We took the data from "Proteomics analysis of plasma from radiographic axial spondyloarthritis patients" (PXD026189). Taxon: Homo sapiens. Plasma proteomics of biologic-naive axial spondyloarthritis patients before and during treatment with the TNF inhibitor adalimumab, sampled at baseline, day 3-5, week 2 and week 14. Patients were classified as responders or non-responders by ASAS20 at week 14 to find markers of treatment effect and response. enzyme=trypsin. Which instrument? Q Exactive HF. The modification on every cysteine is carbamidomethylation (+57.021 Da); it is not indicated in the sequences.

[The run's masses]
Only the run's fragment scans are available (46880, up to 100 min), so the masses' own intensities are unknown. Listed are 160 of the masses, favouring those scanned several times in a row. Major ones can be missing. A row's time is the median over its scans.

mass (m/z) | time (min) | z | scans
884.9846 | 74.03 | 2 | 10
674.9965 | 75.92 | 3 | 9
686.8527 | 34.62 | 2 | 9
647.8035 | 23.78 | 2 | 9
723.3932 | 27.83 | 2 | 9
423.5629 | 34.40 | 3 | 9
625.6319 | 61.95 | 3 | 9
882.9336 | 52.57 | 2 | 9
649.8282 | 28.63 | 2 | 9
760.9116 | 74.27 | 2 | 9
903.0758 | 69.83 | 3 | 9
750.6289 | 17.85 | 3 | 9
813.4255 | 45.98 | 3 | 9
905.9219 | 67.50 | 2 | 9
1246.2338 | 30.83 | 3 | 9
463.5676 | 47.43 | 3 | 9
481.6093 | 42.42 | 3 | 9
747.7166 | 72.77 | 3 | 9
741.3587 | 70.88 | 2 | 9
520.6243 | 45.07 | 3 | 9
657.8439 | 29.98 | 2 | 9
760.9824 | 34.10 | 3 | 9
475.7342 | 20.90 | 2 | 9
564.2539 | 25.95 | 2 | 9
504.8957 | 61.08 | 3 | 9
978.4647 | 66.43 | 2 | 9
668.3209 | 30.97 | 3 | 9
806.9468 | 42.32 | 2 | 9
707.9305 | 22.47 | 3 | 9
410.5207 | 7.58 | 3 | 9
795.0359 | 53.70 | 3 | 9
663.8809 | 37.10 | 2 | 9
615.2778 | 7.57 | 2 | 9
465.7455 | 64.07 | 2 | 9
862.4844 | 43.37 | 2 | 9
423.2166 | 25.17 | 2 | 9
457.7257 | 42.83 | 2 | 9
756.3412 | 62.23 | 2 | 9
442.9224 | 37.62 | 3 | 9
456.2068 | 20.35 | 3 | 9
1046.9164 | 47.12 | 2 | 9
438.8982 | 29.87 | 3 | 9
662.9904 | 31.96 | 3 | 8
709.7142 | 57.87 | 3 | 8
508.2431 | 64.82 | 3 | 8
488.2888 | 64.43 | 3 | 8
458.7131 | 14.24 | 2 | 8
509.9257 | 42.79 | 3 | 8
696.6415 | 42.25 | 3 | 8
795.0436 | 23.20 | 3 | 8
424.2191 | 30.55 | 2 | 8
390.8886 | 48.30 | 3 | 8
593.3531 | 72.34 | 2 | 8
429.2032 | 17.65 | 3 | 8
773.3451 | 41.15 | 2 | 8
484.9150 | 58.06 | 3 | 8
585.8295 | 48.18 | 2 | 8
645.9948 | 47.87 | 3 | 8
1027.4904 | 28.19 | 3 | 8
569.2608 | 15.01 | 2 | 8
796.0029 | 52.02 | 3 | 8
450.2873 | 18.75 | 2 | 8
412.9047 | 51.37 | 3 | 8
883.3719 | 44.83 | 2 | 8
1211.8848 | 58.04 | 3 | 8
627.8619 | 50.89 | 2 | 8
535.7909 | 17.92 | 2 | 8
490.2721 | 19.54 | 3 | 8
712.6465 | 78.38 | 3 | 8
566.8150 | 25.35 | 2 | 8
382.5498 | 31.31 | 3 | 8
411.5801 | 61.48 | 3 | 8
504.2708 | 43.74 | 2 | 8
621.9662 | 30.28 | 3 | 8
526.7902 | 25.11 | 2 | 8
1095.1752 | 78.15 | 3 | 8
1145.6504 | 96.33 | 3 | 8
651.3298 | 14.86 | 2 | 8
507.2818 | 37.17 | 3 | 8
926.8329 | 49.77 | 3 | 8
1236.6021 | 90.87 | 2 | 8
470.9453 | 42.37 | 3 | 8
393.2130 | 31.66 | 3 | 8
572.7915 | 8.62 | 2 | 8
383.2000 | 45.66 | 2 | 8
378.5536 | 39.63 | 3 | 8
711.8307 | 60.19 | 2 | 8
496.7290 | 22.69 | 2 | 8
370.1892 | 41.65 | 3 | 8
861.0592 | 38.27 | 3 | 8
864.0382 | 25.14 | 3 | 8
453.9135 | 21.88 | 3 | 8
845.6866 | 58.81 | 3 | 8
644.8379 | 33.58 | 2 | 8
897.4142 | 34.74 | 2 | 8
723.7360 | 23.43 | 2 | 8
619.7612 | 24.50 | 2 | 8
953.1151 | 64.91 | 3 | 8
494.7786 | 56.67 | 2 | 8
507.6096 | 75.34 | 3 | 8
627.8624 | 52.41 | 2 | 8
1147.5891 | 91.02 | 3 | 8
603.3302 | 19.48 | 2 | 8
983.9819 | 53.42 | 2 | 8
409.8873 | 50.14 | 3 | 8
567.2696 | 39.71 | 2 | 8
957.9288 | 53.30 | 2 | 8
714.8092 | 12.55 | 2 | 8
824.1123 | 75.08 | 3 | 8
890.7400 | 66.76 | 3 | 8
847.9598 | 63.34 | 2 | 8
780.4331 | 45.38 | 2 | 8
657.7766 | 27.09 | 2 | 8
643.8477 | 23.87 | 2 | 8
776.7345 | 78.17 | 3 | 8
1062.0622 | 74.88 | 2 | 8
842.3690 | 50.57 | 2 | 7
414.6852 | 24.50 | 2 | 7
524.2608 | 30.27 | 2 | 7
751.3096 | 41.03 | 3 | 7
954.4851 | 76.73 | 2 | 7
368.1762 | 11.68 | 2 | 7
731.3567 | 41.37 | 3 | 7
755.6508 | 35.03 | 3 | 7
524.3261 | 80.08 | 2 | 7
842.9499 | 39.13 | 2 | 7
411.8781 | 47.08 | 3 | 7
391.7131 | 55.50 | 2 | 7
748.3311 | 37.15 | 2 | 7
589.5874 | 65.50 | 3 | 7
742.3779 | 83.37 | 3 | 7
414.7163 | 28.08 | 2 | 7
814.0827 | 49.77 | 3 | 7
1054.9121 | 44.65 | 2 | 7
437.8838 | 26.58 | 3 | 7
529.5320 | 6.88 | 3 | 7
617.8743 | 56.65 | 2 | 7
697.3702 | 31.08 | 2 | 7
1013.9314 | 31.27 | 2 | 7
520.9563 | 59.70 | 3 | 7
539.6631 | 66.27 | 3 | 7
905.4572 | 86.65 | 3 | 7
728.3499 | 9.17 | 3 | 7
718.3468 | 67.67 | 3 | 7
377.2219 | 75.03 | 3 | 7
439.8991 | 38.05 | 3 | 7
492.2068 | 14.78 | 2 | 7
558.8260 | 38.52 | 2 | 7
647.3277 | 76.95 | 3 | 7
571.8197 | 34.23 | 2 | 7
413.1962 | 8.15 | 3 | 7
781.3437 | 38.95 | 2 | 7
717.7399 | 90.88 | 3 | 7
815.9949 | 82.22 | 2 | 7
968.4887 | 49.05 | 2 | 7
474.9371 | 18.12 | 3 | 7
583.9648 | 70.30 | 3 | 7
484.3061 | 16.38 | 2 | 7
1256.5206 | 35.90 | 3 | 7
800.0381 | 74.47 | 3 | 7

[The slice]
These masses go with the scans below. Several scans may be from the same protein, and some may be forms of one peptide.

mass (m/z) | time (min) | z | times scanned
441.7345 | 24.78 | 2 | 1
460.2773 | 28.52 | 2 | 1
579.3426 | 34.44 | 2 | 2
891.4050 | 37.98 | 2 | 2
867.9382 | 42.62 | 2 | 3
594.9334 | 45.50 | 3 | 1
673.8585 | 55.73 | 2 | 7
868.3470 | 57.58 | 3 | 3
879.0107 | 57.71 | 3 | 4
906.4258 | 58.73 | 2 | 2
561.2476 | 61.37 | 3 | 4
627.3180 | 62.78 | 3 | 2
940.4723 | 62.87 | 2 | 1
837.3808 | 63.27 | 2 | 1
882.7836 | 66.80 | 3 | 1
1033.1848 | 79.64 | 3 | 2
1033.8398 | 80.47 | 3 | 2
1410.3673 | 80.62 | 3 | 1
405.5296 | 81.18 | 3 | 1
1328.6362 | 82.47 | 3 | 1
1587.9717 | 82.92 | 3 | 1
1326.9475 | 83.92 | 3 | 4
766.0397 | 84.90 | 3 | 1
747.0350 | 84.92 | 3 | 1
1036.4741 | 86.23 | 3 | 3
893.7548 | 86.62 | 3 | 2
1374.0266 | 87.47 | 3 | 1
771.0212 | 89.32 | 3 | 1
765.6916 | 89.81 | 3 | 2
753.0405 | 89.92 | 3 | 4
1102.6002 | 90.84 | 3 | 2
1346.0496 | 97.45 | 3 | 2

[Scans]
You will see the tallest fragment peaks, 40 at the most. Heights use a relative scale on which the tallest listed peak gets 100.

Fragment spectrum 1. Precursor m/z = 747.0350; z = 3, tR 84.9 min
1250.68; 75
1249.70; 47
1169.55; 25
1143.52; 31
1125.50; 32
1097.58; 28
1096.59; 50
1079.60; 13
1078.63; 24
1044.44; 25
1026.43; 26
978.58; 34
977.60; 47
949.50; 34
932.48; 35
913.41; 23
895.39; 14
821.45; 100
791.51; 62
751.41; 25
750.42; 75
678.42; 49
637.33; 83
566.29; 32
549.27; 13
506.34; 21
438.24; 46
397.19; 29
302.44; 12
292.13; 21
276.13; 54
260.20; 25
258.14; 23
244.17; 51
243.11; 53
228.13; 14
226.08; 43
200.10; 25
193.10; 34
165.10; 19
Likeliest peptide: GYGSTQATFMVFQALAQYQK 90%
From: Complement C3 (C3, P01024)
Peak assignments:
438.24,y3 +YQK
566.29,y4 +Q
637.33,y5 +A
750.42,y6 +L
821.45,y7 +A
949.50,y8 +Q
1096.59,y9 +F
913.41,b9
1044.44,b10 +M
1143.52,b11 +V
258.14,y2-NH3
549.27,y4-NH3
932.48,y8-NH3
895.39,b9-H2O
1026.43,b10-H2O
1125.50,b11-H2O
193.10,a2
200.10,int QA
276.13,int FQ
292.13,int QY

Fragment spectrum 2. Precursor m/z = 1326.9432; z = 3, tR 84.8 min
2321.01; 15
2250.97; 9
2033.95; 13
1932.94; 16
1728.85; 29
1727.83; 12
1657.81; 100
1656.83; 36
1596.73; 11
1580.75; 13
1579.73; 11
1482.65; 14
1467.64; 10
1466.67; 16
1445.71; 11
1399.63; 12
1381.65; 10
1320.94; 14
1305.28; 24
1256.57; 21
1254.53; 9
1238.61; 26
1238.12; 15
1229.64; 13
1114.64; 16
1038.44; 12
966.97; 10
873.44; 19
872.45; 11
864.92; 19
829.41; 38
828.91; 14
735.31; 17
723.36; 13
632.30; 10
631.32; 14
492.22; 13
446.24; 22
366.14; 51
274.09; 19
Likeliest peptide: YRGDQDATMSILDISM[+15.9949]MTGFAPDTDDLKQ[+0.9840]LANGVDR via the M+1 peak 85%
From: Complement C3 (C3, P01024)
Peak assignments:
446.24,y4
631.32,y6 +AN
873.44,y8 +Q[+0.9840]L
1114.64,y10 +LK
1229.64,y11 +D
1445.71,y13 +TD
723.36,y13++
1657.81,y15 +PD
829.41,y15++
1728.85,y16 +A
864.92,y16++
1932.94,y18 +GF
966.97,y18++
2033.95,y19 +T
1256.57,y23++
492.22,b4
735.31,b6 +QD
1038.44,b9 +ATM
1466.67,b13
1579.73,b14 +I
2321.01,b21
1305.28,precursor-CH4SO+++
1320.94,precursor-NH3+++
1580.75,b14 13C

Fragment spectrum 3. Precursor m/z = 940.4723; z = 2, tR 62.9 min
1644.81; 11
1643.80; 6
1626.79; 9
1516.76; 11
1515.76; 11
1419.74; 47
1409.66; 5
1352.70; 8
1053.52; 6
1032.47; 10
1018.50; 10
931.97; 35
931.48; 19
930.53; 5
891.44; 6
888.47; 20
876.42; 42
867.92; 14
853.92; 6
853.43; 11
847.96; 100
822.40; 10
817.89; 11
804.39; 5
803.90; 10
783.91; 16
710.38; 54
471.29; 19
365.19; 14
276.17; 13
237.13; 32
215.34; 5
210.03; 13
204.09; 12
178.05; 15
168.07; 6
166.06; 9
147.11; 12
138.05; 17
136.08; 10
Likeliest peptide: VHQYFNVELIQPGAVK with a calcium ion in place of two protons (+37.947 Da); the site is not settled 40%
From: Complement C3 (C3, P01024), if the peptide is right
Peak assignments:
147.11,y1 +K
471.29,y5
1352.70,y12
1515.76,y13 +Y
1643.80,y14 +Q
822.40,y14++
237.13,b2 +VH
365.19,b3 +Q
1409.66,b11
817.89,b14++ +PGA
1626.79,y14-NH3
931.48,precursor-H2O++
931.97,precursor-NH3++
136.08,imm. Y
1516.76,y13 13C
1644.81,y14 13C

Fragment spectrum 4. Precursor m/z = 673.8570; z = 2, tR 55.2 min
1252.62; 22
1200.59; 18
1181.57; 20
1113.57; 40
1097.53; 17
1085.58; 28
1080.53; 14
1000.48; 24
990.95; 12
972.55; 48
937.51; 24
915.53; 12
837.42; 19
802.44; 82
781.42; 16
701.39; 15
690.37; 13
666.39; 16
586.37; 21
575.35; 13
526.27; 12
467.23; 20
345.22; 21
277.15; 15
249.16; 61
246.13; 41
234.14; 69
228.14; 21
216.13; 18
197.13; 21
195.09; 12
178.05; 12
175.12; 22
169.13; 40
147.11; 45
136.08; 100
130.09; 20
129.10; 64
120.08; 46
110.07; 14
Likeliest peptide: [-17.0265]-QLANGVDRYISK 99%
From: Complement C3 (C3, P01024)
Peak assignments:
147.11,y1 +K
234.14,y2 +S
666.39,y5 +RYI
781.42,y6 +D
937.51,y8 +GV
526.27,y9++ +N
467.23,b5
837.42,b8 +VDR
1000.48,b9 +Y
1113.57,b10 +I
1200.59,b11 +S
129.10,y1-H2O
130.09,y1-NH3
216.13,y2-H2O
197.13,a2
249.16,int YI-CO
277.15,int YI
136.08,imm. Y
Probably co-isolated: LNM[+15.9949]GITDLQGLR, charge 2, m/z 673.86; its peaks: y1 175.12, b2 228.14, y3 345.22, y5 586.37, y6 701.39, y7 802.44, y8 915.53, y9 972.55

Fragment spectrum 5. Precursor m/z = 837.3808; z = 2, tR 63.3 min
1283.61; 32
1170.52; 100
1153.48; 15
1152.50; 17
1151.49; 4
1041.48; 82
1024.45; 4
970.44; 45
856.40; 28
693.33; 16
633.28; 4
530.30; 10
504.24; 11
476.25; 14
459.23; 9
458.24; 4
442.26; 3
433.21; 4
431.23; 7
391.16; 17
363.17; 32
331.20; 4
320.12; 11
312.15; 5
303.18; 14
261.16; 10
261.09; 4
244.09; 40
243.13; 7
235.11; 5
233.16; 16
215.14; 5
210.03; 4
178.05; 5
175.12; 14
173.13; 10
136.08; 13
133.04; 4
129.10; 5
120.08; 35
Likeliest peptide: AGDFLEANYM[+31.9898]NLQR 90%
From: Complement C3 (C3, P01024)
Peak assignments:
175.12,y1 +R
303.18,y2 +Q
530.30,y4 +NL
693.33,y5 +M[+31.9898]
856.40,y6 +Y
970.44,y7 +N
1041.48,y8 +A
1170.52,y9 +E
1283.61,y10 +L
244.09,b3 +AGD
391.16,b4 +F
504.24,b5 +L
633.28,b6 +E
1024.45,y8-NH3
1152.50,y9-H2O
1153.48,y9-NH3
363.17,a4
476.25,a5
215.14,int LE-CO
233.16,int FL-CO
243.13,int LE
261.16,int FL
320.12,int GDF
433.21,int GDFL
120.08,imm. F
136.08,imm. Y

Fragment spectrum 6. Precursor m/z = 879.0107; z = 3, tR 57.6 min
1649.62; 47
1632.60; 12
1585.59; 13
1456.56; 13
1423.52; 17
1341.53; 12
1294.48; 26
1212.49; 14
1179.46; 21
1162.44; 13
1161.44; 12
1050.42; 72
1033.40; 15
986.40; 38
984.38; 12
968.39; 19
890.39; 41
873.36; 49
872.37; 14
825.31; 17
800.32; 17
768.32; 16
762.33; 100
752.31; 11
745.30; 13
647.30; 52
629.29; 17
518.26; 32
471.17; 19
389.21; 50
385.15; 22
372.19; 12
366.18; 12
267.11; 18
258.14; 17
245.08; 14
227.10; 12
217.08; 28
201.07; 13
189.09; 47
Likeliest peptide: DTWVEHW[+31.9898]PEEDECQDEENQK 80%
From: Complement C3 (C3, P01024), if the peptide is right
Peak assignments:
389.21,y3 +NQK
518.26,y4 +E
647.30,y5 +E
762.33,y6 +D
890.39,y7 +Q
1050.42,y8 +C
1179.46,y9 +E
1294.48,y10 +D
1423.52,y11 +E
1649.62,y13 +PE
825.31,y13++
217.08,b2 +DT
768.32,b6
986.40,b7 +W[+31.9898]
1212.49,b9 +PE
1341.53,b10 +E
1456.56,b11 +D
258.14,y2-NH3
372.19,y3-NH3
629.29,y5-H2O
745.30,y6-NH3
872.37,y7-H2O
873.36,y7-NH3
1033.40,y8-NH3
1161.44,y9-H2O
1632.60,y13-NH3
385.15,b3-H2O
968.39,b7-H2O
189.09,a2
227.10,int PE
245.08,int ED
267.11,int EH
366.18,int VEH
471.17,int PEED
1162.44,y9-H2O 13C

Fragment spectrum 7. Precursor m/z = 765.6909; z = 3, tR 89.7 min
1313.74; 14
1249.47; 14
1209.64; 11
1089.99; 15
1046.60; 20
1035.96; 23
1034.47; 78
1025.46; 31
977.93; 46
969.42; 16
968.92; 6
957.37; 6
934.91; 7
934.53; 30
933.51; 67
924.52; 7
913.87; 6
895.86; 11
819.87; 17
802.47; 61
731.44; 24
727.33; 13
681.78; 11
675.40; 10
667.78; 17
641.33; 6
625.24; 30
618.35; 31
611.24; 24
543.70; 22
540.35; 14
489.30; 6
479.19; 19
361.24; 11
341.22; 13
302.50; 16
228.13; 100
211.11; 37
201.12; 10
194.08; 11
Likeliest peptide: VQLSNDFDEYIMAIEQTIK and a potassium ion in place of a proton (+37.956 Da), position not fixed by the fragments 90%
From: Complement C3 (C3, P01024)
Peak assignments:
361.24,y3 +TIK
489.30,y4 +Q
618.35,y5 +E
731.44,y6 +I
802.47,y7 +A
933.51,y8 +M
1046.60,y9 +I
1209.64,y10 +Y
819.87,y13++ +FD[+37.9559]E
977.93,y16++ +SND
1034.47,y17++ +L
228.13,b2 +VQ
341.22,b3 +L
957.37,b8
1249.47,b10 +EY
968.92,y16-H2O++
969.42,y16-NH3++
1025.46,y17-H2O++
1089.99,y18-NH3++
211.11,b2-NH3
201.12,int LS

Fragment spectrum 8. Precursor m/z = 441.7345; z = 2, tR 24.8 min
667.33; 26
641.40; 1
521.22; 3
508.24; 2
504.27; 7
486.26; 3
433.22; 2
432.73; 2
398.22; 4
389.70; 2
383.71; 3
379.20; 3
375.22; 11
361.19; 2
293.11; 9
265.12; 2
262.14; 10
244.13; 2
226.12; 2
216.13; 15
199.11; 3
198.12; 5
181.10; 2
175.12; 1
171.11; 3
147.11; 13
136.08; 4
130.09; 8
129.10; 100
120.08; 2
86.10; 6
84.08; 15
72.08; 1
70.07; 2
Likeliest peptide: SKYELDK 99%
From: Complement C3 (C3, P01024)
Peak assignments:
147.11,y1 +K
262.14,y2 +D
375.22,y3 +L
504.27,y4 +E
667.33,y5 +Y
398.22,y6++ +K
216.13,b2 +SK
379.20,b3 +Y
508.24,b4 +E
129.10,y1-H2O
130.09,y1-NH3
244.13,y2-H2O
389.70,y6-NH3++
198.12,b2-H2O
199.11,b2-NH3
361.19,b3-H2O
432.73,precursor-H2O++
433.22,precursor-NH3++
265.12,int YE-CO
293.11,int YE
521.22,int YELD
84.08,imm. K-NH3
86.10,imm. L/I
136.08,imm. Y

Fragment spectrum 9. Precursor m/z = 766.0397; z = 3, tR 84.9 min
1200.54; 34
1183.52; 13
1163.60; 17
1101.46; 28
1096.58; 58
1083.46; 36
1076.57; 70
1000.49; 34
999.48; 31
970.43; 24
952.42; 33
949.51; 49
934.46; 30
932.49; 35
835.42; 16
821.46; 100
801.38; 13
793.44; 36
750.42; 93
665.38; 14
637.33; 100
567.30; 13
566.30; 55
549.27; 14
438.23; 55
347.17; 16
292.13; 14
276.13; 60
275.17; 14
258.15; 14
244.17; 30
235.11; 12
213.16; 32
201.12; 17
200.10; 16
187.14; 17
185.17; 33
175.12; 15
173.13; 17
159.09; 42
Relative to scan 1, the neutral mass is about 57.01 Da heavier. Shared peaks include that scan's y3, y5, y6, y7, y8 and y9. Moved by the same mass: scan 1's b9 to 970.43 (b10 here), b10 to 1101.46 (b11 here), b11 to 1200.54 (b12 here).
Likeliest peptide: GGYGSTQATFMVFQALAQYQK 99%
From: Complement C3 (C3, P01024)
Peak assignments:
275.17,y2 +QK
438.23,y3 +Y
637.33,y5 +AQ
750.42,y6 +L
821.46,y7 +A
949.51,y8 +Q
1096.58,y9 +F
970.43,b10
1101.46,b11 +M
1200.54,b12 +V
258.15,y2-NH3
549.27,y4-NH3
932.49,y8-NH3
952.42,b10-H2O
1083.46,b11-H2O
1183.52,b12-NH3
200.10,int QA
276.13,int FQ
292.13,int QY
347.17,int FQA

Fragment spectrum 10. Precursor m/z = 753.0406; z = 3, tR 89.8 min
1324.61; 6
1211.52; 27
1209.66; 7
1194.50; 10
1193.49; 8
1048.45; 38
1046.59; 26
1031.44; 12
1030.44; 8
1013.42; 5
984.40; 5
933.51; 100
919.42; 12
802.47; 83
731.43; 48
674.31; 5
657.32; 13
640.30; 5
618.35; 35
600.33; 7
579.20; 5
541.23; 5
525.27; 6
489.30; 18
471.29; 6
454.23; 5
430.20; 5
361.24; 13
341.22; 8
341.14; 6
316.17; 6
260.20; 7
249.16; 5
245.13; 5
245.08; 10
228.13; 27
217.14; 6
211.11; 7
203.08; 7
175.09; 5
Against scan 7, this peptide measures about 37.95 Da lighter. Recurring here: that scan's y3, y4, y5, y6, y7, y8, y9 and y10. Moved by the same mass: that scan's b8 to 919.42, b10 to 1211.52.
Likeliest peptide: VQLSNDFDEYIMAIEQTIK 99%
From: Complement C3 (C3, P01024)
Peak assignments:
260.20,y2 +IK
361.24,y3 +T
489.30,y4 +Q
618.35,y5 +E
731.43,y6 +I
802.47,y7 +A
933.51,y8 +M
1046.59,y9 +I
1209.66,y10 +Y
228.13,b2 +VQ
341.22,b3 +L
657.32,b6 +SND
919.42,b8 +FD
1211.52,b10 +EY
1324.61,b11 +I
471.29,y4-H2O
600.33,y5-H2O
211.11,b2-NH3
525.27,b5-NH3
640.30,b6-NH3
1030.44,b9-H2O
1031.44,b9-NH3
1194.50,b10-NH3
175.09,int MA-CO
203.08,int MA
217.14,int IM-CO
245.08,int DE
245.13,int IM
316.17,int IMA
430.20,int LSND

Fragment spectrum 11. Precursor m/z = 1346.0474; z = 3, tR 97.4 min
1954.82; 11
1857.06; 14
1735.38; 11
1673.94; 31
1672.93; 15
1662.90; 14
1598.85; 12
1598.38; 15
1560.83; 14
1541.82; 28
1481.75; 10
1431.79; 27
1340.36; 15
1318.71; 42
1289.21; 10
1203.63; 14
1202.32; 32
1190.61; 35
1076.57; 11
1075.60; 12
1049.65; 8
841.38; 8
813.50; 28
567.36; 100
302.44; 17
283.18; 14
Likeliest peptide: WEDPGKQLYNVEATSYALLALLQ[+0.9840]LKDFDFVPPVVR 35%; WEDPGKQLYNVEATSYALLALLQLKDFDFVPPVVR via the M+1 peak 20%; WEDPGKQLYN[+0.9840]VEATSYALLALLQLKDFDFVPPVVR 15%
From: Complement C3 (C3, P01024), if the peptide is right
Peak assignments for the leading candidate:
567.36,y5
813.50,y7 +FV
1075.60,y9 +FD
1190.61,y10 +D
1318.71,y11 +K
1431.79,y12 +L
1560.83,y13 +Q[+0.9840]
1673.94,y14 +L
1289.21,y23++
1541.82,y27++
1598.38,y28++ +L
841.38,b7
1735.38,b30++
1340.36,precursor-NH3+++
283.18,int PGK

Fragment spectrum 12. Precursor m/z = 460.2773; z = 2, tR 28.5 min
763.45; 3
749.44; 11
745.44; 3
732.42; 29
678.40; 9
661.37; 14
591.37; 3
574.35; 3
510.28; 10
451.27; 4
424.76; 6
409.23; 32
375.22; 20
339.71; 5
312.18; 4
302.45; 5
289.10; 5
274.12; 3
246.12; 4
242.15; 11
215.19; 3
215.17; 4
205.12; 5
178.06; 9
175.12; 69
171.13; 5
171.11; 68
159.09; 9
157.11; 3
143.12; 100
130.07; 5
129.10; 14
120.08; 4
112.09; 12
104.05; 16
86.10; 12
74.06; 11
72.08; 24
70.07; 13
Likeliest peptide: AVASFLRR 99%
From: Carboxypeptidase B2 (CPB2, Q96IY4)
Peak assignments:
175.12,y1 +R
591.37,y4 +FLR
678.40,y5 +S
339.71,y5++
749.44,y6 +A
375.22,y6++
424.76,y7++ +V
171.11,b2 +AV
242.15,b3 +A
745.44,b7
157.11,y1-H2O
574.35,y4-NH3
661.37,y5-NH3
732.42,y6-NH3
143.12,a2
451.27,precursor-H2O++
72.08,imm. V
86.10,imm. L/I
112.09,imm. R-NH3
120.08,imm. F

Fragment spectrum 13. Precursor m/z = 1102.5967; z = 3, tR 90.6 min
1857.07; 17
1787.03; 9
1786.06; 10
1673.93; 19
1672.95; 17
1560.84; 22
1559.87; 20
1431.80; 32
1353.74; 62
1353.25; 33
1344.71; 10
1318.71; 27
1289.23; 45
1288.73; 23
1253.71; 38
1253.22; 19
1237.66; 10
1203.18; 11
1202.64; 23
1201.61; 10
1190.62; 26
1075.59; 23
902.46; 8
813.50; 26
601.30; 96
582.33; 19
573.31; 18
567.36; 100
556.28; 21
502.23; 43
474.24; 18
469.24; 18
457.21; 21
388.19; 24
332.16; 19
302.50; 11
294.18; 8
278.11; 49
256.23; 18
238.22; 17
Likeliest peptide: [-17.0265]-QLYNVEATSYALLALLQLKDFDFVPPVVR 99%
From: Complement C3 (C3, P01024)
Peak assignments:
567.36,y5
813.50,y7 +FV
1075.59,y9 +FD
1190.62,y10 +D
1318.71,y11 +K
1431.80,y12 +L
1559.87,y13 +Q
1672.95,y14 +L
1786.06,y15 +L
1857.07,y16 +A
1253.22,y22++
1288.73,y23++ +A
1353.25,y24++ +E
388.19,b3 +[-17.0265]-QLY
502.23,b4 +N
601.30,b5 +V
474.24,a4
573.31,a5
278.11,int YN
294.18,int VPP
1253.71,y22++ 13C
1289.23,y23++ 13C
1353.74,y24++ 13C

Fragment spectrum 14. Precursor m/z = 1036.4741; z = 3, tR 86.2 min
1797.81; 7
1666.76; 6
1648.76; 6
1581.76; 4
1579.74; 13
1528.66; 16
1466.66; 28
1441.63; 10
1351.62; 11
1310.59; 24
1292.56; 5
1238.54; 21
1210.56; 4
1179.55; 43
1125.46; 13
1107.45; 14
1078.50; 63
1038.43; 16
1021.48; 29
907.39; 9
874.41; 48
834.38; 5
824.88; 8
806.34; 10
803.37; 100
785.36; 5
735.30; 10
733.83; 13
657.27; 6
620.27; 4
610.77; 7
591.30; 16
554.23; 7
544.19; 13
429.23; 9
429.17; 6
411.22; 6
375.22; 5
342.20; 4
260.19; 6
Likeliest peptide: YRGDQDATMSILDISMMTGFAPDTDDLK 99%
From: Complement C3 (C3, P01024)
Peak assignments:
260.19,y2 +LK
375.22,y3 +D
591.30,y5 +TD
803.37,y7 +PD
874.41,y8 +A
1021.48,y9 +F
1078.50,y10 +G
1179.55,y11 +T
1310.59,y12 +M
1441.63,y13 +M
1528.66,y14 +S
620.27,b5
735.30,b6 +D
806.34,b7 +A
907.39,b8 +T
1038.43,b9 +M
1125.46,b10 +S
1238.54,b11 +I
1351.62,b12 +L
1466.66,b13 +D
733.83,b13++
1579.74,b14 +I
1666.76,b15 +S
1797.81,b16 +M
785.36,y7-H2O
1107.45,b10-H2O
554.23,b10-H2O++
610.77,b11-H2O++
1648.76,b15-H2O
824.88,b15-H2O++
342.20,int ILD
429.23,int SILD
544.19,int PDTDD
657.27,int PDTDDL

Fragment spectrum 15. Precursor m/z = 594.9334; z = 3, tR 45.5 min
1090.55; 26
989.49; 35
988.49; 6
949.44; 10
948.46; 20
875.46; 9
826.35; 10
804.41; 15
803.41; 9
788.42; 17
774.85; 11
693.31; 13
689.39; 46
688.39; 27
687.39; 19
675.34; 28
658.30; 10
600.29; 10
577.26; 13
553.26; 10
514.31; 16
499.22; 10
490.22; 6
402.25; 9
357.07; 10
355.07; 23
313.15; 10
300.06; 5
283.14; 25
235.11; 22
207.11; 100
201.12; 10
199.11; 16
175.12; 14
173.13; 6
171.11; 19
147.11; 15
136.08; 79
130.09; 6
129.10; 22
Likeliest peptide: SFYAN[+0.9840]NHCIGTDLNR 90%; SFYANN[+0.9840]HCIGTDLNR 10%
Positional isomers that this scan does not fully resolve.
From: Carboxypeptidase B2 (CPB2, Q96IY4)
Peak assignments for the leading candidate:
175.12,y1 +R
402.25,y3 +LN
675.34,y6 +GTD
788.42,y7 +I
948.46,y8 +C
600.29,y10++ +NH
693.31,y12++ +AN[+0.9840]
774.85,y13++ +Y
235.11,b2 +SF
207.11,a2
171.11,int IG
136.08,imm. Y

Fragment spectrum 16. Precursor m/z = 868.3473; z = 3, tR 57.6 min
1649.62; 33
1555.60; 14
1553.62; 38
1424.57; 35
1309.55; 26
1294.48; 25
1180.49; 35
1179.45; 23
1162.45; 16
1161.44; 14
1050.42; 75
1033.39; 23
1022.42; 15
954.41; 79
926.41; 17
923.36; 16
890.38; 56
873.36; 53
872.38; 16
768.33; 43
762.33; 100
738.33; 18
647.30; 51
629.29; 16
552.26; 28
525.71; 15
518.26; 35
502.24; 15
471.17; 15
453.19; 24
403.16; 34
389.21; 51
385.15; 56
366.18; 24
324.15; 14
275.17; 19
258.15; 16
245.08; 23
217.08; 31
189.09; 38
Likeliest peptide: DTWVEHWPEEDECQDEENQK 99%
From: Complement C3 (C3, P01024)
Peak assignments:
275.17,y2 +QK
389.21,y3 +N
518.26,y4 +E
647.30,y5 +E
762.33,y6 +D
890.38,y7 +Q
1050.42,y8 +C
525.71,y8++
1179.45,y9 +E
1294.48,y10 +D
1649.62,y13 +PEE
217.08,b2 +DT
403.16,b3 +W
768.33,b6 +VEH
954.41,b7 +W
1309.55,b10 +PEE
1424.57,b11 +D
1553.62,b12 +E
258.15,y2-NH3
629.29,y5-H2O
872.38,y7-H2O
873.36,y7-NH3
1033.39,y8-NH3
1161.44,y9-H2O
385.15,b3-H2O
189.09,a2
926.41,a7
245.08,int ED
324.15,int HW
366.18,int VEH
453.19,int EHW
471.17,int PEED
552.26,int WVEH
1162.45,y9-H2O 13C

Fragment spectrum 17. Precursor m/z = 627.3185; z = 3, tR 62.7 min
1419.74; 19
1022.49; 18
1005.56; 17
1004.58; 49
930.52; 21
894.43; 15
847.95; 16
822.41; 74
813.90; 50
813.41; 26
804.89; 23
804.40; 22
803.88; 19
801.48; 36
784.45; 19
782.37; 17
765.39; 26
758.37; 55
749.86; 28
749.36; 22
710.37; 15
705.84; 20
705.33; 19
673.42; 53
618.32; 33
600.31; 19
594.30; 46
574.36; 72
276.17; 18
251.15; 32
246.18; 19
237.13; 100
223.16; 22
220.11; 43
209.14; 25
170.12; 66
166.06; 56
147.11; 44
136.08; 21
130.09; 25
Likeliest peptide: VHQYFNVELIQPGAVK with a calcium ion in place of two protons (+37.947 Da); the site is not settled 40%
From: Complement C3 (C3, P01024), if the peptide is right
Peak assignments:
147.11,y1 +K
246.18,y2 +V
822.41,y14++
594.30,y15+++ +H
237.13,b2 +VH
705.33,b11++
782.37,b13++ +PG
130.09,y1-NH3
813.90,y14-NH3++
209.14,a2
136.08,imm. Y
705.84,b11++ 13C

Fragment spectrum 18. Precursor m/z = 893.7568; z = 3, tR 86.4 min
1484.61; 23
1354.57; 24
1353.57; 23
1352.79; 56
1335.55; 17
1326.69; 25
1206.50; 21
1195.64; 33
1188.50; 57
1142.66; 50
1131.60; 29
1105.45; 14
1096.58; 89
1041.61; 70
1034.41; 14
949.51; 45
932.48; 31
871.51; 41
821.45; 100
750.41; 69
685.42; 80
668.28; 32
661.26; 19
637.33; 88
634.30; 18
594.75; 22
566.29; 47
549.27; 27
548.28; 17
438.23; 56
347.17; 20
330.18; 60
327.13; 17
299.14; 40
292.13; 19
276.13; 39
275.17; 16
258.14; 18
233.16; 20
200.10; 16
Compared with scan 9, the neutral mass is about 383.15 Da heavier. Shared peaks include that scan's y2, y3, y5, y6, y7, y8 and y9. Shifted by that mass: that scan's b10 to 1353.57 (b13 here), b11 to 1484.61 (b14 here).
Likeliest peptide: YYGGGYGSTQATFMVFQALAQYQK 99%
From: Complement C3 (C3, P01024)
Peak assignments:
275.17,y2 +QK
438.23,y3 +Y
566.29,y4 +Q
637.33,y5 +A
750.41,y6 +L
821.45,y7 +A
949.51,y8 +Q
1096.58,y9 +F
1195.64,y10 +V
1326.69,y11 +M
327.13,b2 +YY
661.26,b6
1034.41,b10
1105.45,b11 +A
1206.50,b12 +T
1353.57,b13 +F
1484.61,b14 +M
258.14,y2-NH3
548.28,y4-H2O
549.27,y4-NH3
932.48,y8-NH3
1188.50,b12-H2O
1335.55,b13-H2O
299.14,a2
200.10,int QA
276.13,int FQ
292.13,int QY
347.17,int FQA
1354.57,b13 13C

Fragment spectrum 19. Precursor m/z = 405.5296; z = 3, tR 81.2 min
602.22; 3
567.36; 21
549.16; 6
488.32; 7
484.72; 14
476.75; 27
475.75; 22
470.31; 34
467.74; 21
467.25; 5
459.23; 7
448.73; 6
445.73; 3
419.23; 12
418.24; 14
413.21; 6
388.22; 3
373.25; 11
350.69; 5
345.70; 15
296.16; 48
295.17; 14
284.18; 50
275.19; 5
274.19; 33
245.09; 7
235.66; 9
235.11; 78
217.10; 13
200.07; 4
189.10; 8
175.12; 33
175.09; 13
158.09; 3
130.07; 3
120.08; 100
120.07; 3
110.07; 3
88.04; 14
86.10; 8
Likeliest peptide: DFDFVPPVVR with an aluminium ion in place of three protons (+23.958 Da) (unlocalised) 90%
From: Complement C3 (C3, P01024)
Peak assignments:
175.12,y1 +R
274.19,y2 +V
373.25,y3 +V
470.31,y4 +P
235.66,y4++
567.36,y5 +P
284.18,y5++
476.75,y8++ +D[+23.9581]FV
549.16,b4
158.09,y1-NH3
467.74,y8-H2O++
245.09,b2-H2O
88.04,a1
235.11,a2
120.08,imm. F

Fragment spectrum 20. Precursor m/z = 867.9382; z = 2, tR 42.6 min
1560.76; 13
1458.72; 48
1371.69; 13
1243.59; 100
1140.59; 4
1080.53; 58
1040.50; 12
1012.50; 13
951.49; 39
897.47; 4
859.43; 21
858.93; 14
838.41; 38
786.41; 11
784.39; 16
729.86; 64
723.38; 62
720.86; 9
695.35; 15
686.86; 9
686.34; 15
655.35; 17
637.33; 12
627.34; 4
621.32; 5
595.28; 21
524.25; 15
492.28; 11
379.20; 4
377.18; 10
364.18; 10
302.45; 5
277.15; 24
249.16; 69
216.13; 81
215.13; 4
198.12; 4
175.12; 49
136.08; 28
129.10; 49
Likeliest peptide: YISKYELDKAFSDR 99%
From: Complement C3 (C3, P01024)
Peak assignments:
175.12,y1 +R
377.18,y3 +SD
524.25,y4 +F
595.28,y5 +A
723.38,y6 +K
838.41,y7 +D
951.49,y8 +L
1080.53,y9 +E
1243.59,y10 +Y
1371.69,y11 +K
686.34,y11++
1458.72,y12 +S
729.86,y12++
786.41,y13++ +I
277.15,b2 +YI
364.18,b3 +S
492.28,b4 +K
655.35,b5 +Y
784.39,b6 +E
897.47,b7 +L
1012.50,b8 +D
1140.59,b9 +K
1560.76,b13
720.86,y12-H2O++
637.33,b5-H2O
249.16,a2
858.93,precursor-H2O++
859.43,precursor-NH3++
198.12,int SK-H2O
216.13,int SK
379.20,int SKY
136.08,imm. Y

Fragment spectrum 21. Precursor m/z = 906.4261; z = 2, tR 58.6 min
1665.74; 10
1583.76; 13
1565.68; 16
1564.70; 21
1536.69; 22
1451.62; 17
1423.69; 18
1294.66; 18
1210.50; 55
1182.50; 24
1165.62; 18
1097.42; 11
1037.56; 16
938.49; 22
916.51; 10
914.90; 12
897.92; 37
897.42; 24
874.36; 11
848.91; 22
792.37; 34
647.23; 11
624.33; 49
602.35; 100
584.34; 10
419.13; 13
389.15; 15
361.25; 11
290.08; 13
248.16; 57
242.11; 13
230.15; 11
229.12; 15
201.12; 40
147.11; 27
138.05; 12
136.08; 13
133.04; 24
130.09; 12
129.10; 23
Likeliest peptide: no peptide assigned

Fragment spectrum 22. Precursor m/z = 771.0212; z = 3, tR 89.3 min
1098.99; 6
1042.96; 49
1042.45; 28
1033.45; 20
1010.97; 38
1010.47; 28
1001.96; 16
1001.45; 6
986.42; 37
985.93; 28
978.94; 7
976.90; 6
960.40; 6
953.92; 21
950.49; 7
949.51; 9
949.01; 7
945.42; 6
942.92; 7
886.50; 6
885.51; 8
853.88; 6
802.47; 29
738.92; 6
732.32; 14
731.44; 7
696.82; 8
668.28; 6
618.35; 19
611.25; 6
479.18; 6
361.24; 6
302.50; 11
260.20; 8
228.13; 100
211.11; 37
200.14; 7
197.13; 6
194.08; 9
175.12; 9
Compared with scan 10, the neutral mass is about 53.94 Da heavier. The peaks in common include that scan's b2, y2, y3, y5, y6 and y7.
Likeliest peptide: VQLSNDFDEYIM[+15.9949]AIEQTIK plus a calcium ion in place of two protons (+37.947 Da), site not determined 90%
From: Complement C3 (C3, P01024)
Peak assignments:
260.20,y2 +IK
361.24,y3 +T
618.35,y5 +EQ
731.44,y6 +I
802.47,y7 +A
949.51,y8 +M[+15.9949]
696.82,y11++ +E[+37.9469]YI
985.93,y16++
1042.45,y17++ +L
228.13,b2 +VQ
885.51,y8-CH4SO
953.92,y16-CH4SO++
976.90,y16-H2O++
1010.47,y17-CH4SO++
1033.45,y17-H2O++
211.11,b2-NH3
200.14,a2
1010.97,y17-CH4SO++ 13C

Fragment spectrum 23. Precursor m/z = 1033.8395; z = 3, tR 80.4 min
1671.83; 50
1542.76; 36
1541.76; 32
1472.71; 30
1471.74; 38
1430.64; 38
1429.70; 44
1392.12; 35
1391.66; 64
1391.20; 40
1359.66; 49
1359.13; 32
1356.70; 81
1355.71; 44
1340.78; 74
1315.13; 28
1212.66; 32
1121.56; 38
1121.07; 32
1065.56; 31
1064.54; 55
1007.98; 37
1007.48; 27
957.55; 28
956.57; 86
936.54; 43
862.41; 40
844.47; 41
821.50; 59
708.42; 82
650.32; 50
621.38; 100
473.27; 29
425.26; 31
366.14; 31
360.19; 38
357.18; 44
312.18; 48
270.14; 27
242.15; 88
Likeliest peptide: LQETSNWLLSQQQ[+0.9840]ADGSFQ[+0.9840]DLSPVIHR 55%; LQETSNWLLSQ[+0.9840]QQADGSFQ[+0.9840]DLSPVIHR 20%; LQETSNWLLSQQ[+0.9840]QADGSFQ[+0.9840]DLSPVIHR 20%
Positional isomers that this scan does not fully resolve.
From: Complement C4-B (C4B, P0C0L5)
Peak assignments for the leading candidate:
312.18,y2 +HR
425.26,y3 +I
621.38,y5 +PV
708.42,y6 +S
821.50,y7 +L
936.54,y8 +D
1065.56,y9 +Q[+0.9840]
1212.66,y10 +F
1356.70,y12 +GS
1471.74,y13 +D
1542.76,y14 +A
1671.83,y15 +Q[+0.9840]
1007.98,y18++ +SQQ
1064.54,y19++ +L
1121.07,y20++ +L
1429.70,y25++
242.15,b2 +LQ

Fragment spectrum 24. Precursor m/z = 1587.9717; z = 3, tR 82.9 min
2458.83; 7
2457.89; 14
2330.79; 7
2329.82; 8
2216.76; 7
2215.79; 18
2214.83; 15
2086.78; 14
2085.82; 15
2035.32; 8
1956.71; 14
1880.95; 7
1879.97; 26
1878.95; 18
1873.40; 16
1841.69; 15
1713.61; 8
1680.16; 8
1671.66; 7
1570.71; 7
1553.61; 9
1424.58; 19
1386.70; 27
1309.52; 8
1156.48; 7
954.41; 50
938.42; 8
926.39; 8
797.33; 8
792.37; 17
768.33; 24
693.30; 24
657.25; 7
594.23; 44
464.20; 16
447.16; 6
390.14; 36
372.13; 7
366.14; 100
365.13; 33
Likeliest peptide: DTWVEHWPEEDECQDEEN[+0.9840]QKQCQDLGAFTESM[+15.9949]VVFGCPN via the M+1 peak 20%; DTWVEHWPEEDECQDEEN[+0.9840]QKQCQ[+0.9840]DLGAFTESM[+15.9949]VVFGCPN 15%; DTWVEHWPEEDECQDEEN[+0.9840]QKQ[+0.9840]CQDLGAFTESM[+15.9949]VVFGCPN 10%; DTWVEHWPEEDECQDEENQ[+0.9840]KQCQ[+0.9840]DLGAFTESM[+15.9949]VVFGCPN 10%
From: Complement C3 (C3, P01024), if the peptide is right
Peak assignments for the leading candidate:
390.14,y3 +CPN
447.16,y4 +G
594.23,y5 +F
693.30,y6 +V
792.37,y7 +V
768.33,b6
954.41,b7 +W
1309.52,b10 +PEE
1424.58,b11 +D
1553.61,b12 +E
1713.61,b13 +C
1841.69,b14 +Q
1956.71,b15 +D
2214.83,b17 +EE
2329.82,b18 +N[+0.9840]
2457.89,b19 +Q
372.13,y3-H2O
365.13,int FGC
464.20,int VFGC

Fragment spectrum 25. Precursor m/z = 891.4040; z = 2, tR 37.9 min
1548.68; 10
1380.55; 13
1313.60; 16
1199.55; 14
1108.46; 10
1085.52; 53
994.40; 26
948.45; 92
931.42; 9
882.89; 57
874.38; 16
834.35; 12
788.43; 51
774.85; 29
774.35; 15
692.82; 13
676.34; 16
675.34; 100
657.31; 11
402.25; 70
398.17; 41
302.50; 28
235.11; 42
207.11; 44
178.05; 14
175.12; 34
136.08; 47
Compared with scan 15, the neutral mass is about 0.98 Da lighter. Recurring here: scan 15's b2, y1, y3, y6, y7 and y8. Moved by the same mass, divided by the ion's charge: that scan's y12++ to 692.82, y13++ to 774.35.
Likeliest peptide: SFYANNHCIGTDLNR 99%
From: Carboxypeptidase B2 (CPB2, Q96IY4)
Peak assignments:
175.12,y1 +R
402.25,y3 +LN
675.34,y6 +GTD
788.43,y7 +I
948.45,y8 +C
1085.52,y9 +H
1199.55,y10 +N
1313.60,y11 +N
657.31,y11++
692.82,y12++ +A
774.35,y13++ +Y
235.11,b2 +SF
398.17,b3 +Y
834.35,b7
994.40,b8 +C
1380.55,b12
931.42,y8-NH3
207.11,a2
882.89,precursor-NH3++
136.08,imm. Y

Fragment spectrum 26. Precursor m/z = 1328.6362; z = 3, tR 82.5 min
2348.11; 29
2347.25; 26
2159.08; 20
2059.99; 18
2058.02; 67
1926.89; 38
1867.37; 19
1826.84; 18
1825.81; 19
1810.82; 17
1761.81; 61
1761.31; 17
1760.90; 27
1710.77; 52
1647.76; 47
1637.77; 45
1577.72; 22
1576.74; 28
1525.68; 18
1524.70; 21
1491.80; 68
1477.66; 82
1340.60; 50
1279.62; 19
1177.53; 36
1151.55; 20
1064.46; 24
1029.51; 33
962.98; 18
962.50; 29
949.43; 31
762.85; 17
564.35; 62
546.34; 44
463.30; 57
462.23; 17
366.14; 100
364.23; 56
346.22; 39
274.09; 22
Likeliest peptide: HLIVTPSGCGEQNMIGMTPTVIAVHYLDETEQWEK 99%
From: Complement C3 (C3, P01024)
Peak assignments:
462.23,y3 +WEK
949.43,y7
1064.46,y8 +D
1177.53,y9 +L
1340.60,y10 +Y
1477.66,y11 +H
1576.74,y12 +V
1647.76,y13 +A
2058.02,y17
1029.51,y17++
2159.08,y18 +T
1710.77,y30++
1761.31,y31++ +T
1810.82,y32++ +V
1867.37,y33++ +I
364.23,b3 +HLI
463.30,b4 +V
564.35,b5 +T
1151.55,b11
1279.62,b12 +Q
1524.70,b14 +NM
762.85,b14++
1637.77,b15 +I
1825.81,b17 +GM
1926.89,b18 +T
1761.81,b32++
346.22,b3-H2O
546.34,b5-H2O

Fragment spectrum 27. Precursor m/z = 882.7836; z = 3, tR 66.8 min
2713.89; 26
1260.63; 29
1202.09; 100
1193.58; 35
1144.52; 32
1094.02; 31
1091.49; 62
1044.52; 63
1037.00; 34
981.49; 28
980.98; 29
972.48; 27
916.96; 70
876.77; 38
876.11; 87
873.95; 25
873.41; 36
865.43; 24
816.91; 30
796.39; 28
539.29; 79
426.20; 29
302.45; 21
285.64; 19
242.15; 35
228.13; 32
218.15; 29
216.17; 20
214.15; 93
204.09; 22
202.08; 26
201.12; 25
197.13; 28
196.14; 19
Likeliest peptide: SISIVGSYVGNRADTREALDFFAR via the M+2 peak 25%; SISIVGSYVGN[+0.9840]RADTREALDFFAR via the M+1 peak 20%
A deamidated peptide is hard to tell from a heavier isotope of the unmodified one.
From: Alcohol dehydrogenase 1 (ADH1, P00330, Saccharomyces cerevisiae), a common contaminant, if the peptide is right
Peak assignments for the leading candidate:
1044.52,y18++
201.12,b2 +SI
876.11,precursor-H2O+++

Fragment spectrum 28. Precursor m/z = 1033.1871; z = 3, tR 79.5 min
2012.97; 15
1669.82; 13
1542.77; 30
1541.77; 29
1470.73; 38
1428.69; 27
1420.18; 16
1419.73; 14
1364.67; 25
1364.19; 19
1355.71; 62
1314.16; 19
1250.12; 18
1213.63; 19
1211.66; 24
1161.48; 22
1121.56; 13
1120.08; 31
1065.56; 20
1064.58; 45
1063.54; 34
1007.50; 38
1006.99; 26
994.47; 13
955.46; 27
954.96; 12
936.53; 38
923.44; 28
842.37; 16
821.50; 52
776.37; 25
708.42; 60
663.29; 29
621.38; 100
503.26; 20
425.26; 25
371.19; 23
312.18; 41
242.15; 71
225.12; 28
Likeliest peptide: LQETSNWLLSQQQADGSFQDLSPVIHR 99%
From: Complement C4-B (C4B, P0C0L5)
Peak assignments:
312.18,y2 +HR
425.26,y3 +I
621.38,y5 +PV
708.42,y6 +S
821.50,y7 +L
936.53,y8 +D
1064.58,y9 +Q
1211.66,y10 +F
1355.71,y12 +GS
1470.73,y13 +D
1541.77,y14 +A
1669.82,y15 +Q
2012.97,y18 +SQQ
1006.99,y18++
1063.54,y19++ +L
1120.08,y20++ +L
1364.19,y24++
242.15,b2 +LQ
371.19,b3 +E
954.96,y17-NH3++
1420.18,y25-NH3++
225.12,b2-NH3
842.37,b7-NH3
955.46,b8-NH3
1007.50,y18++ 13C
1542.77,y14 13C

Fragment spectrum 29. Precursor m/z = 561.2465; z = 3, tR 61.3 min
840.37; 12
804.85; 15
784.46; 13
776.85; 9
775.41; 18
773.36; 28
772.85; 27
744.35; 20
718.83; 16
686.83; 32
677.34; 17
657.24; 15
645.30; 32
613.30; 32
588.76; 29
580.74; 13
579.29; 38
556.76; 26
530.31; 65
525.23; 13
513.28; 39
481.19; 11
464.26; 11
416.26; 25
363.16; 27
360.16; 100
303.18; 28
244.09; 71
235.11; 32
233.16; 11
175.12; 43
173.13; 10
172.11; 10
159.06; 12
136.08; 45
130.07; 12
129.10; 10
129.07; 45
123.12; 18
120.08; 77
Relative to scan 5, the neutral mass is about 7.97 Da heavier. The peaks in common include scan 5's b3, y1, y2 and y4.
Likeliest peptide: AGDFLEANYM[+15.9949]NLQR + an aluminium ion in place of three protons (+23.958 Da) (site open) 90%
From: Complement C3 (C3, P01024)
Peak assignments:
175.12,y1 +R
303.18,y2 +Q
416.26,y3 +L
530.31,y4 +N
677.34,y5 +M[+15.9949]
129.07,b2 +AG
244.09,b3 +D
657.24,b6 +FLE[+23.9581]
513.28,y4-NH3
580.74,y9-H2O++
120.08,imm. F
136.08,imm. Y

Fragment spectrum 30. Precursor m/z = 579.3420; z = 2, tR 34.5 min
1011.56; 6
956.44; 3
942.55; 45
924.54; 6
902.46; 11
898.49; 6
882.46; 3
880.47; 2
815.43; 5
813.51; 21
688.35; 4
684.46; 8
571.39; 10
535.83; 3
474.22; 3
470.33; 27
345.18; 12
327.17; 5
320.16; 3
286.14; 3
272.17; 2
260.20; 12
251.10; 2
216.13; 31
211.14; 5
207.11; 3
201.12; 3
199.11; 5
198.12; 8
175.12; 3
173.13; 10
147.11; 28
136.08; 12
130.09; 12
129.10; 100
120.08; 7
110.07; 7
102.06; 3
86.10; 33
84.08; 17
Likeliest peptide: SKEQ[+0.9840]LTPLIK 99%
From: Apolipoprotein A-II (APOA2, P02652)
Peak assignments:
147.11,y1 +K
260.20,y2 +I
470.33,y4 +PL
571.39,y5 +T
684.46,y6 +L
813.51,y7 +Q[+0.9840]
942.55,y8 +E
535.83,y9++ +K
216.13,b2 +SK
345.18,b3 +E
474.22,b4 +Q[+0.9840]
688.35,b6 +LT
898.49,b8 +PL
1011.56,b9 +I
129.10,y1-H2O
130.09,y1-NH3
924.54,y8-H2O
198.12,b2-H2O
199.11,b2-NH3
327.17,b3-H2O
880.47,b8-H2O
211.14,int PL
84.08,imm. K-NH3
86.10,imm. L/I
102.06,imm. E

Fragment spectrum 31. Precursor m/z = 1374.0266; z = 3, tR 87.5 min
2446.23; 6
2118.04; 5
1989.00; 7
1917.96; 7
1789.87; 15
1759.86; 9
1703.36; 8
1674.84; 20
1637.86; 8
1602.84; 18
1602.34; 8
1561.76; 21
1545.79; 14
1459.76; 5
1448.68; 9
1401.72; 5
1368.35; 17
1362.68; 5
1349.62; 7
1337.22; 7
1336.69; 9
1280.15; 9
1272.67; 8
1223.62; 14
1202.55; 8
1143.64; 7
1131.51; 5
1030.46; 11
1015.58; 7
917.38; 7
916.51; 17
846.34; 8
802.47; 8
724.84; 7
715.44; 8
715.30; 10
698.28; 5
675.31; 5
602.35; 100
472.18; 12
Likeliest peptide: NNNEKDMALTAFVLISLQEAKDICEEQVNSLPGSITK 99%
From: Complement C3 (C3, P01024)
Peak assignments:
602.35,y6
715.44,y7 +L
802.47,y8 +S
916.51,y9 +N
1015.58,y10 +V
1143.64,y11 +Q
1272.67,y12 +E
1401.72,y13 +E
1789.87,y16 +DIC
1917.96,y17 +K
1989.00,y18 +A
2118.04,y19 +E
1336.69,y24++
1459.76,y26++ +FV
1545.79,y28++ +TA
1602.34,y29++ +L
1637.86,y30++ +A
1703.36,y31++ +M
472.18,b4
715.30,b6 +KD
846.34,b7 +M
917.38,b8 +A
1030.46,b9 +L
1131.51,b10 +T
1202.55,b11 +A
1349.62,b12 +F
675.31,b12++
1448.68,b13 +V
724.84,b13++
1561.76,b14 +L
1674.84,b15 +I
2446.23,b22
1223.62,b22++
1280.15,b23++ +I
1759.86,b31++
698.28,b6-NH3
1368.35,precursor-NH3+++
1602.84,y29++ 13C

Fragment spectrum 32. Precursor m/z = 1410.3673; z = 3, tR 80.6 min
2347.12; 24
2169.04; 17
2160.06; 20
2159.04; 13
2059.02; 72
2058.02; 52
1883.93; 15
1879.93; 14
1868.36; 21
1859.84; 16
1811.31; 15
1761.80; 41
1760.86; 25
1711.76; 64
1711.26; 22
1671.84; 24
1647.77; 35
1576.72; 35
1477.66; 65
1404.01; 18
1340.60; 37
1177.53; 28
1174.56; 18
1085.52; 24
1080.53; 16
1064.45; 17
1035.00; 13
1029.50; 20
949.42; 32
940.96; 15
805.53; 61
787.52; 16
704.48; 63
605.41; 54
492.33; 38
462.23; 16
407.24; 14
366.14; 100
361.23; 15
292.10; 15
Likeliest peptide: no peptide assigned

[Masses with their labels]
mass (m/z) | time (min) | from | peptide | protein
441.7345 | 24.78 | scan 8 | SKYELDK | C3
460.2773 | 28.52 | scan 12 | AVASFLRR | CPB2
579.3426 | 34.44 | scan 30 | SKEQ[+0.9840]LTPLIK | APOA2
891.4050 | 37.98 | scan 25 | SFYANNHCIGTDLNR | CPB2
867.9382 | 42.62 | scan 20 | YISKYELDKAFSDR | C3
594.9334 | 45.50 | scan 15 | SFYAN[+0.9840]NHCIGTDLNR (site uncertain) | CPB2
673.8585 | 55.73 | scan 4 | [-17.0265]-QLANGVDRYISK | C3
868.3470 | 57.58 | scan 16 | DTWVEHWPEEDECQDEENQK | C3
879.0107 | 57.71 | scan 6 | DTWVEHW[+31.9898]PEEDECQDEENQK (uncertain) | C3, if the peptide is right
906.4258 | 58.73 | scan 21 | unknown | -
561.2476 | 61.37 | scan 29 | AGDFLEANYM[+15.9949]NLQR plus an aluminium ion in place of three protons (+23.958 Da), site not determined | C3
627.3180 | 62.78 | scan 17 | VHQYFNVELIQPGAVK with a calcium ion in place of two protons (+37.947 Da); the site is not settled (only a guess) | C3, if the peptide is right
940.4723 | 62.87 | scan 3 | VHQYFNVELIQPGAVK with a calcium ion in place of two protons (+37.947 Da) (unlocalised) (only a guess) | C3, if the peptide is right
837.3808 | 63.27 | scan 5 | AGDFLEANYM[+31.9898]NLQR | C3
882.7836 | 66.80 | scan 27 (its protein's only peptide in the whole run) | SISIVGSYVGNRADTREALDFFAR via the M+2 peak (only a guess) | ADH1 of Saccharomyces cerevisiae, a contaminant, if the peptide is right (rests on one peptide)
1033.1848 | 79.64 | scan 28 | LQETSNWLLSQQQADGSFQDLSPVIHR | C4B
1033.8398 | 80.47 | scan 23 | LQETSNWLLSQQQ[+0.9840]ADGSFQ[+0.9840]DLSPVIHR (site uncertain) | C4B
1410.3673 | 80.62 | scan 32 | unknown | -
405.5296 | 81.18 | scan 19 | DFDFVPPVVR plus an aluminium ion in place of three protons (+23.958 Da), site not determined | C3
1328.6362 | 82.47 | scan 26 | HLIVTPSGCGEQNMIGMTPTVIAVHYLDETEQWEK | C3
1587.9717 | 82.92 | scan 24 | DTWVEHWPEEDECQDEEN[+0.9840]QKQCQDLGAFTESM[+15.9949]VVFGCPN via the M+1 peak (only a guess) | C3, if the peptide is right
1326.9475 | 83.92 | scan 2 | YRGDQDATMSILDISM[+15.9949]MTGFAPDTDDLKQ[+0.9840]LANGVDR via the M+1 peak | C3
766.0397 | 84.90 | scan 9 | GGYGSTQATFMVFQALAQYQK | C3
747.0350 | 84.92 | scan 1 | GYGSTQATFMVFQALAQYQK | C3
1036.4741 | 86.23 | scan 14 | YRGDQDATMSILDISMMTGFAPDTDDLK | C3
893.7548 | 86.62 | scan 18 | YYGGGYGSTQATFMVFQALAQYQK | C3
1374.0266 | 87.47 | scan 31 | NNNEKDMALTAFVLISLQEAKDICEEQVNSLPGSITK | C3
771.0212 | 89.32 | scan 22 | VQLSNDFDEYIM[+15.9949]AIEQTIK + a calcium ion in place of two protons (+37.947 Da) (site open) | C3
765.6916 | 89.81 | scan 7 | VQLSNDFDEYIMAIEQTIK + a potassium ion in place of a proton (+37.956 Da) (site open) | C3
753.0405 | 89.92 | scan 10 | VQLSNDFDEYIMAIEQTIK | C3
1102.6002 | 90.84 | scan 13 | [-17.0265]-QLYNVEATSYALLALLQLKDFDFVPPVVR | C3
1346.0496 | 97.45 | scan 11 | WEDPGKQLYNVEATSYALLALLQ[+0.9840]LKDFDFVPPVVR (only a guess) | C3, if the peptide is right

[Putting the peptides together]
- Scans 1, 2, 4, 5, 7, 8, 9, 10, 13, 14, 16, 18, 19, 20, 22, 26, 29 and 31: 15 peptides of Complement C3 (C3, P01024). These scans cover residues 1002-1036, 1135-1185, 1226-1254, 1261-1284, 1392-1441, 1552-1570 and 1625-1644 of its 1663 residues. Scans 3, 6, 11, 17 and 24 may belong here too.
- Scans 12, 15 and 25: 2 peptides of Carboxypeptidase B2 (CPB2, Q96IY4). These scans cover residues 243-257 and 291-298 of its 423 residues.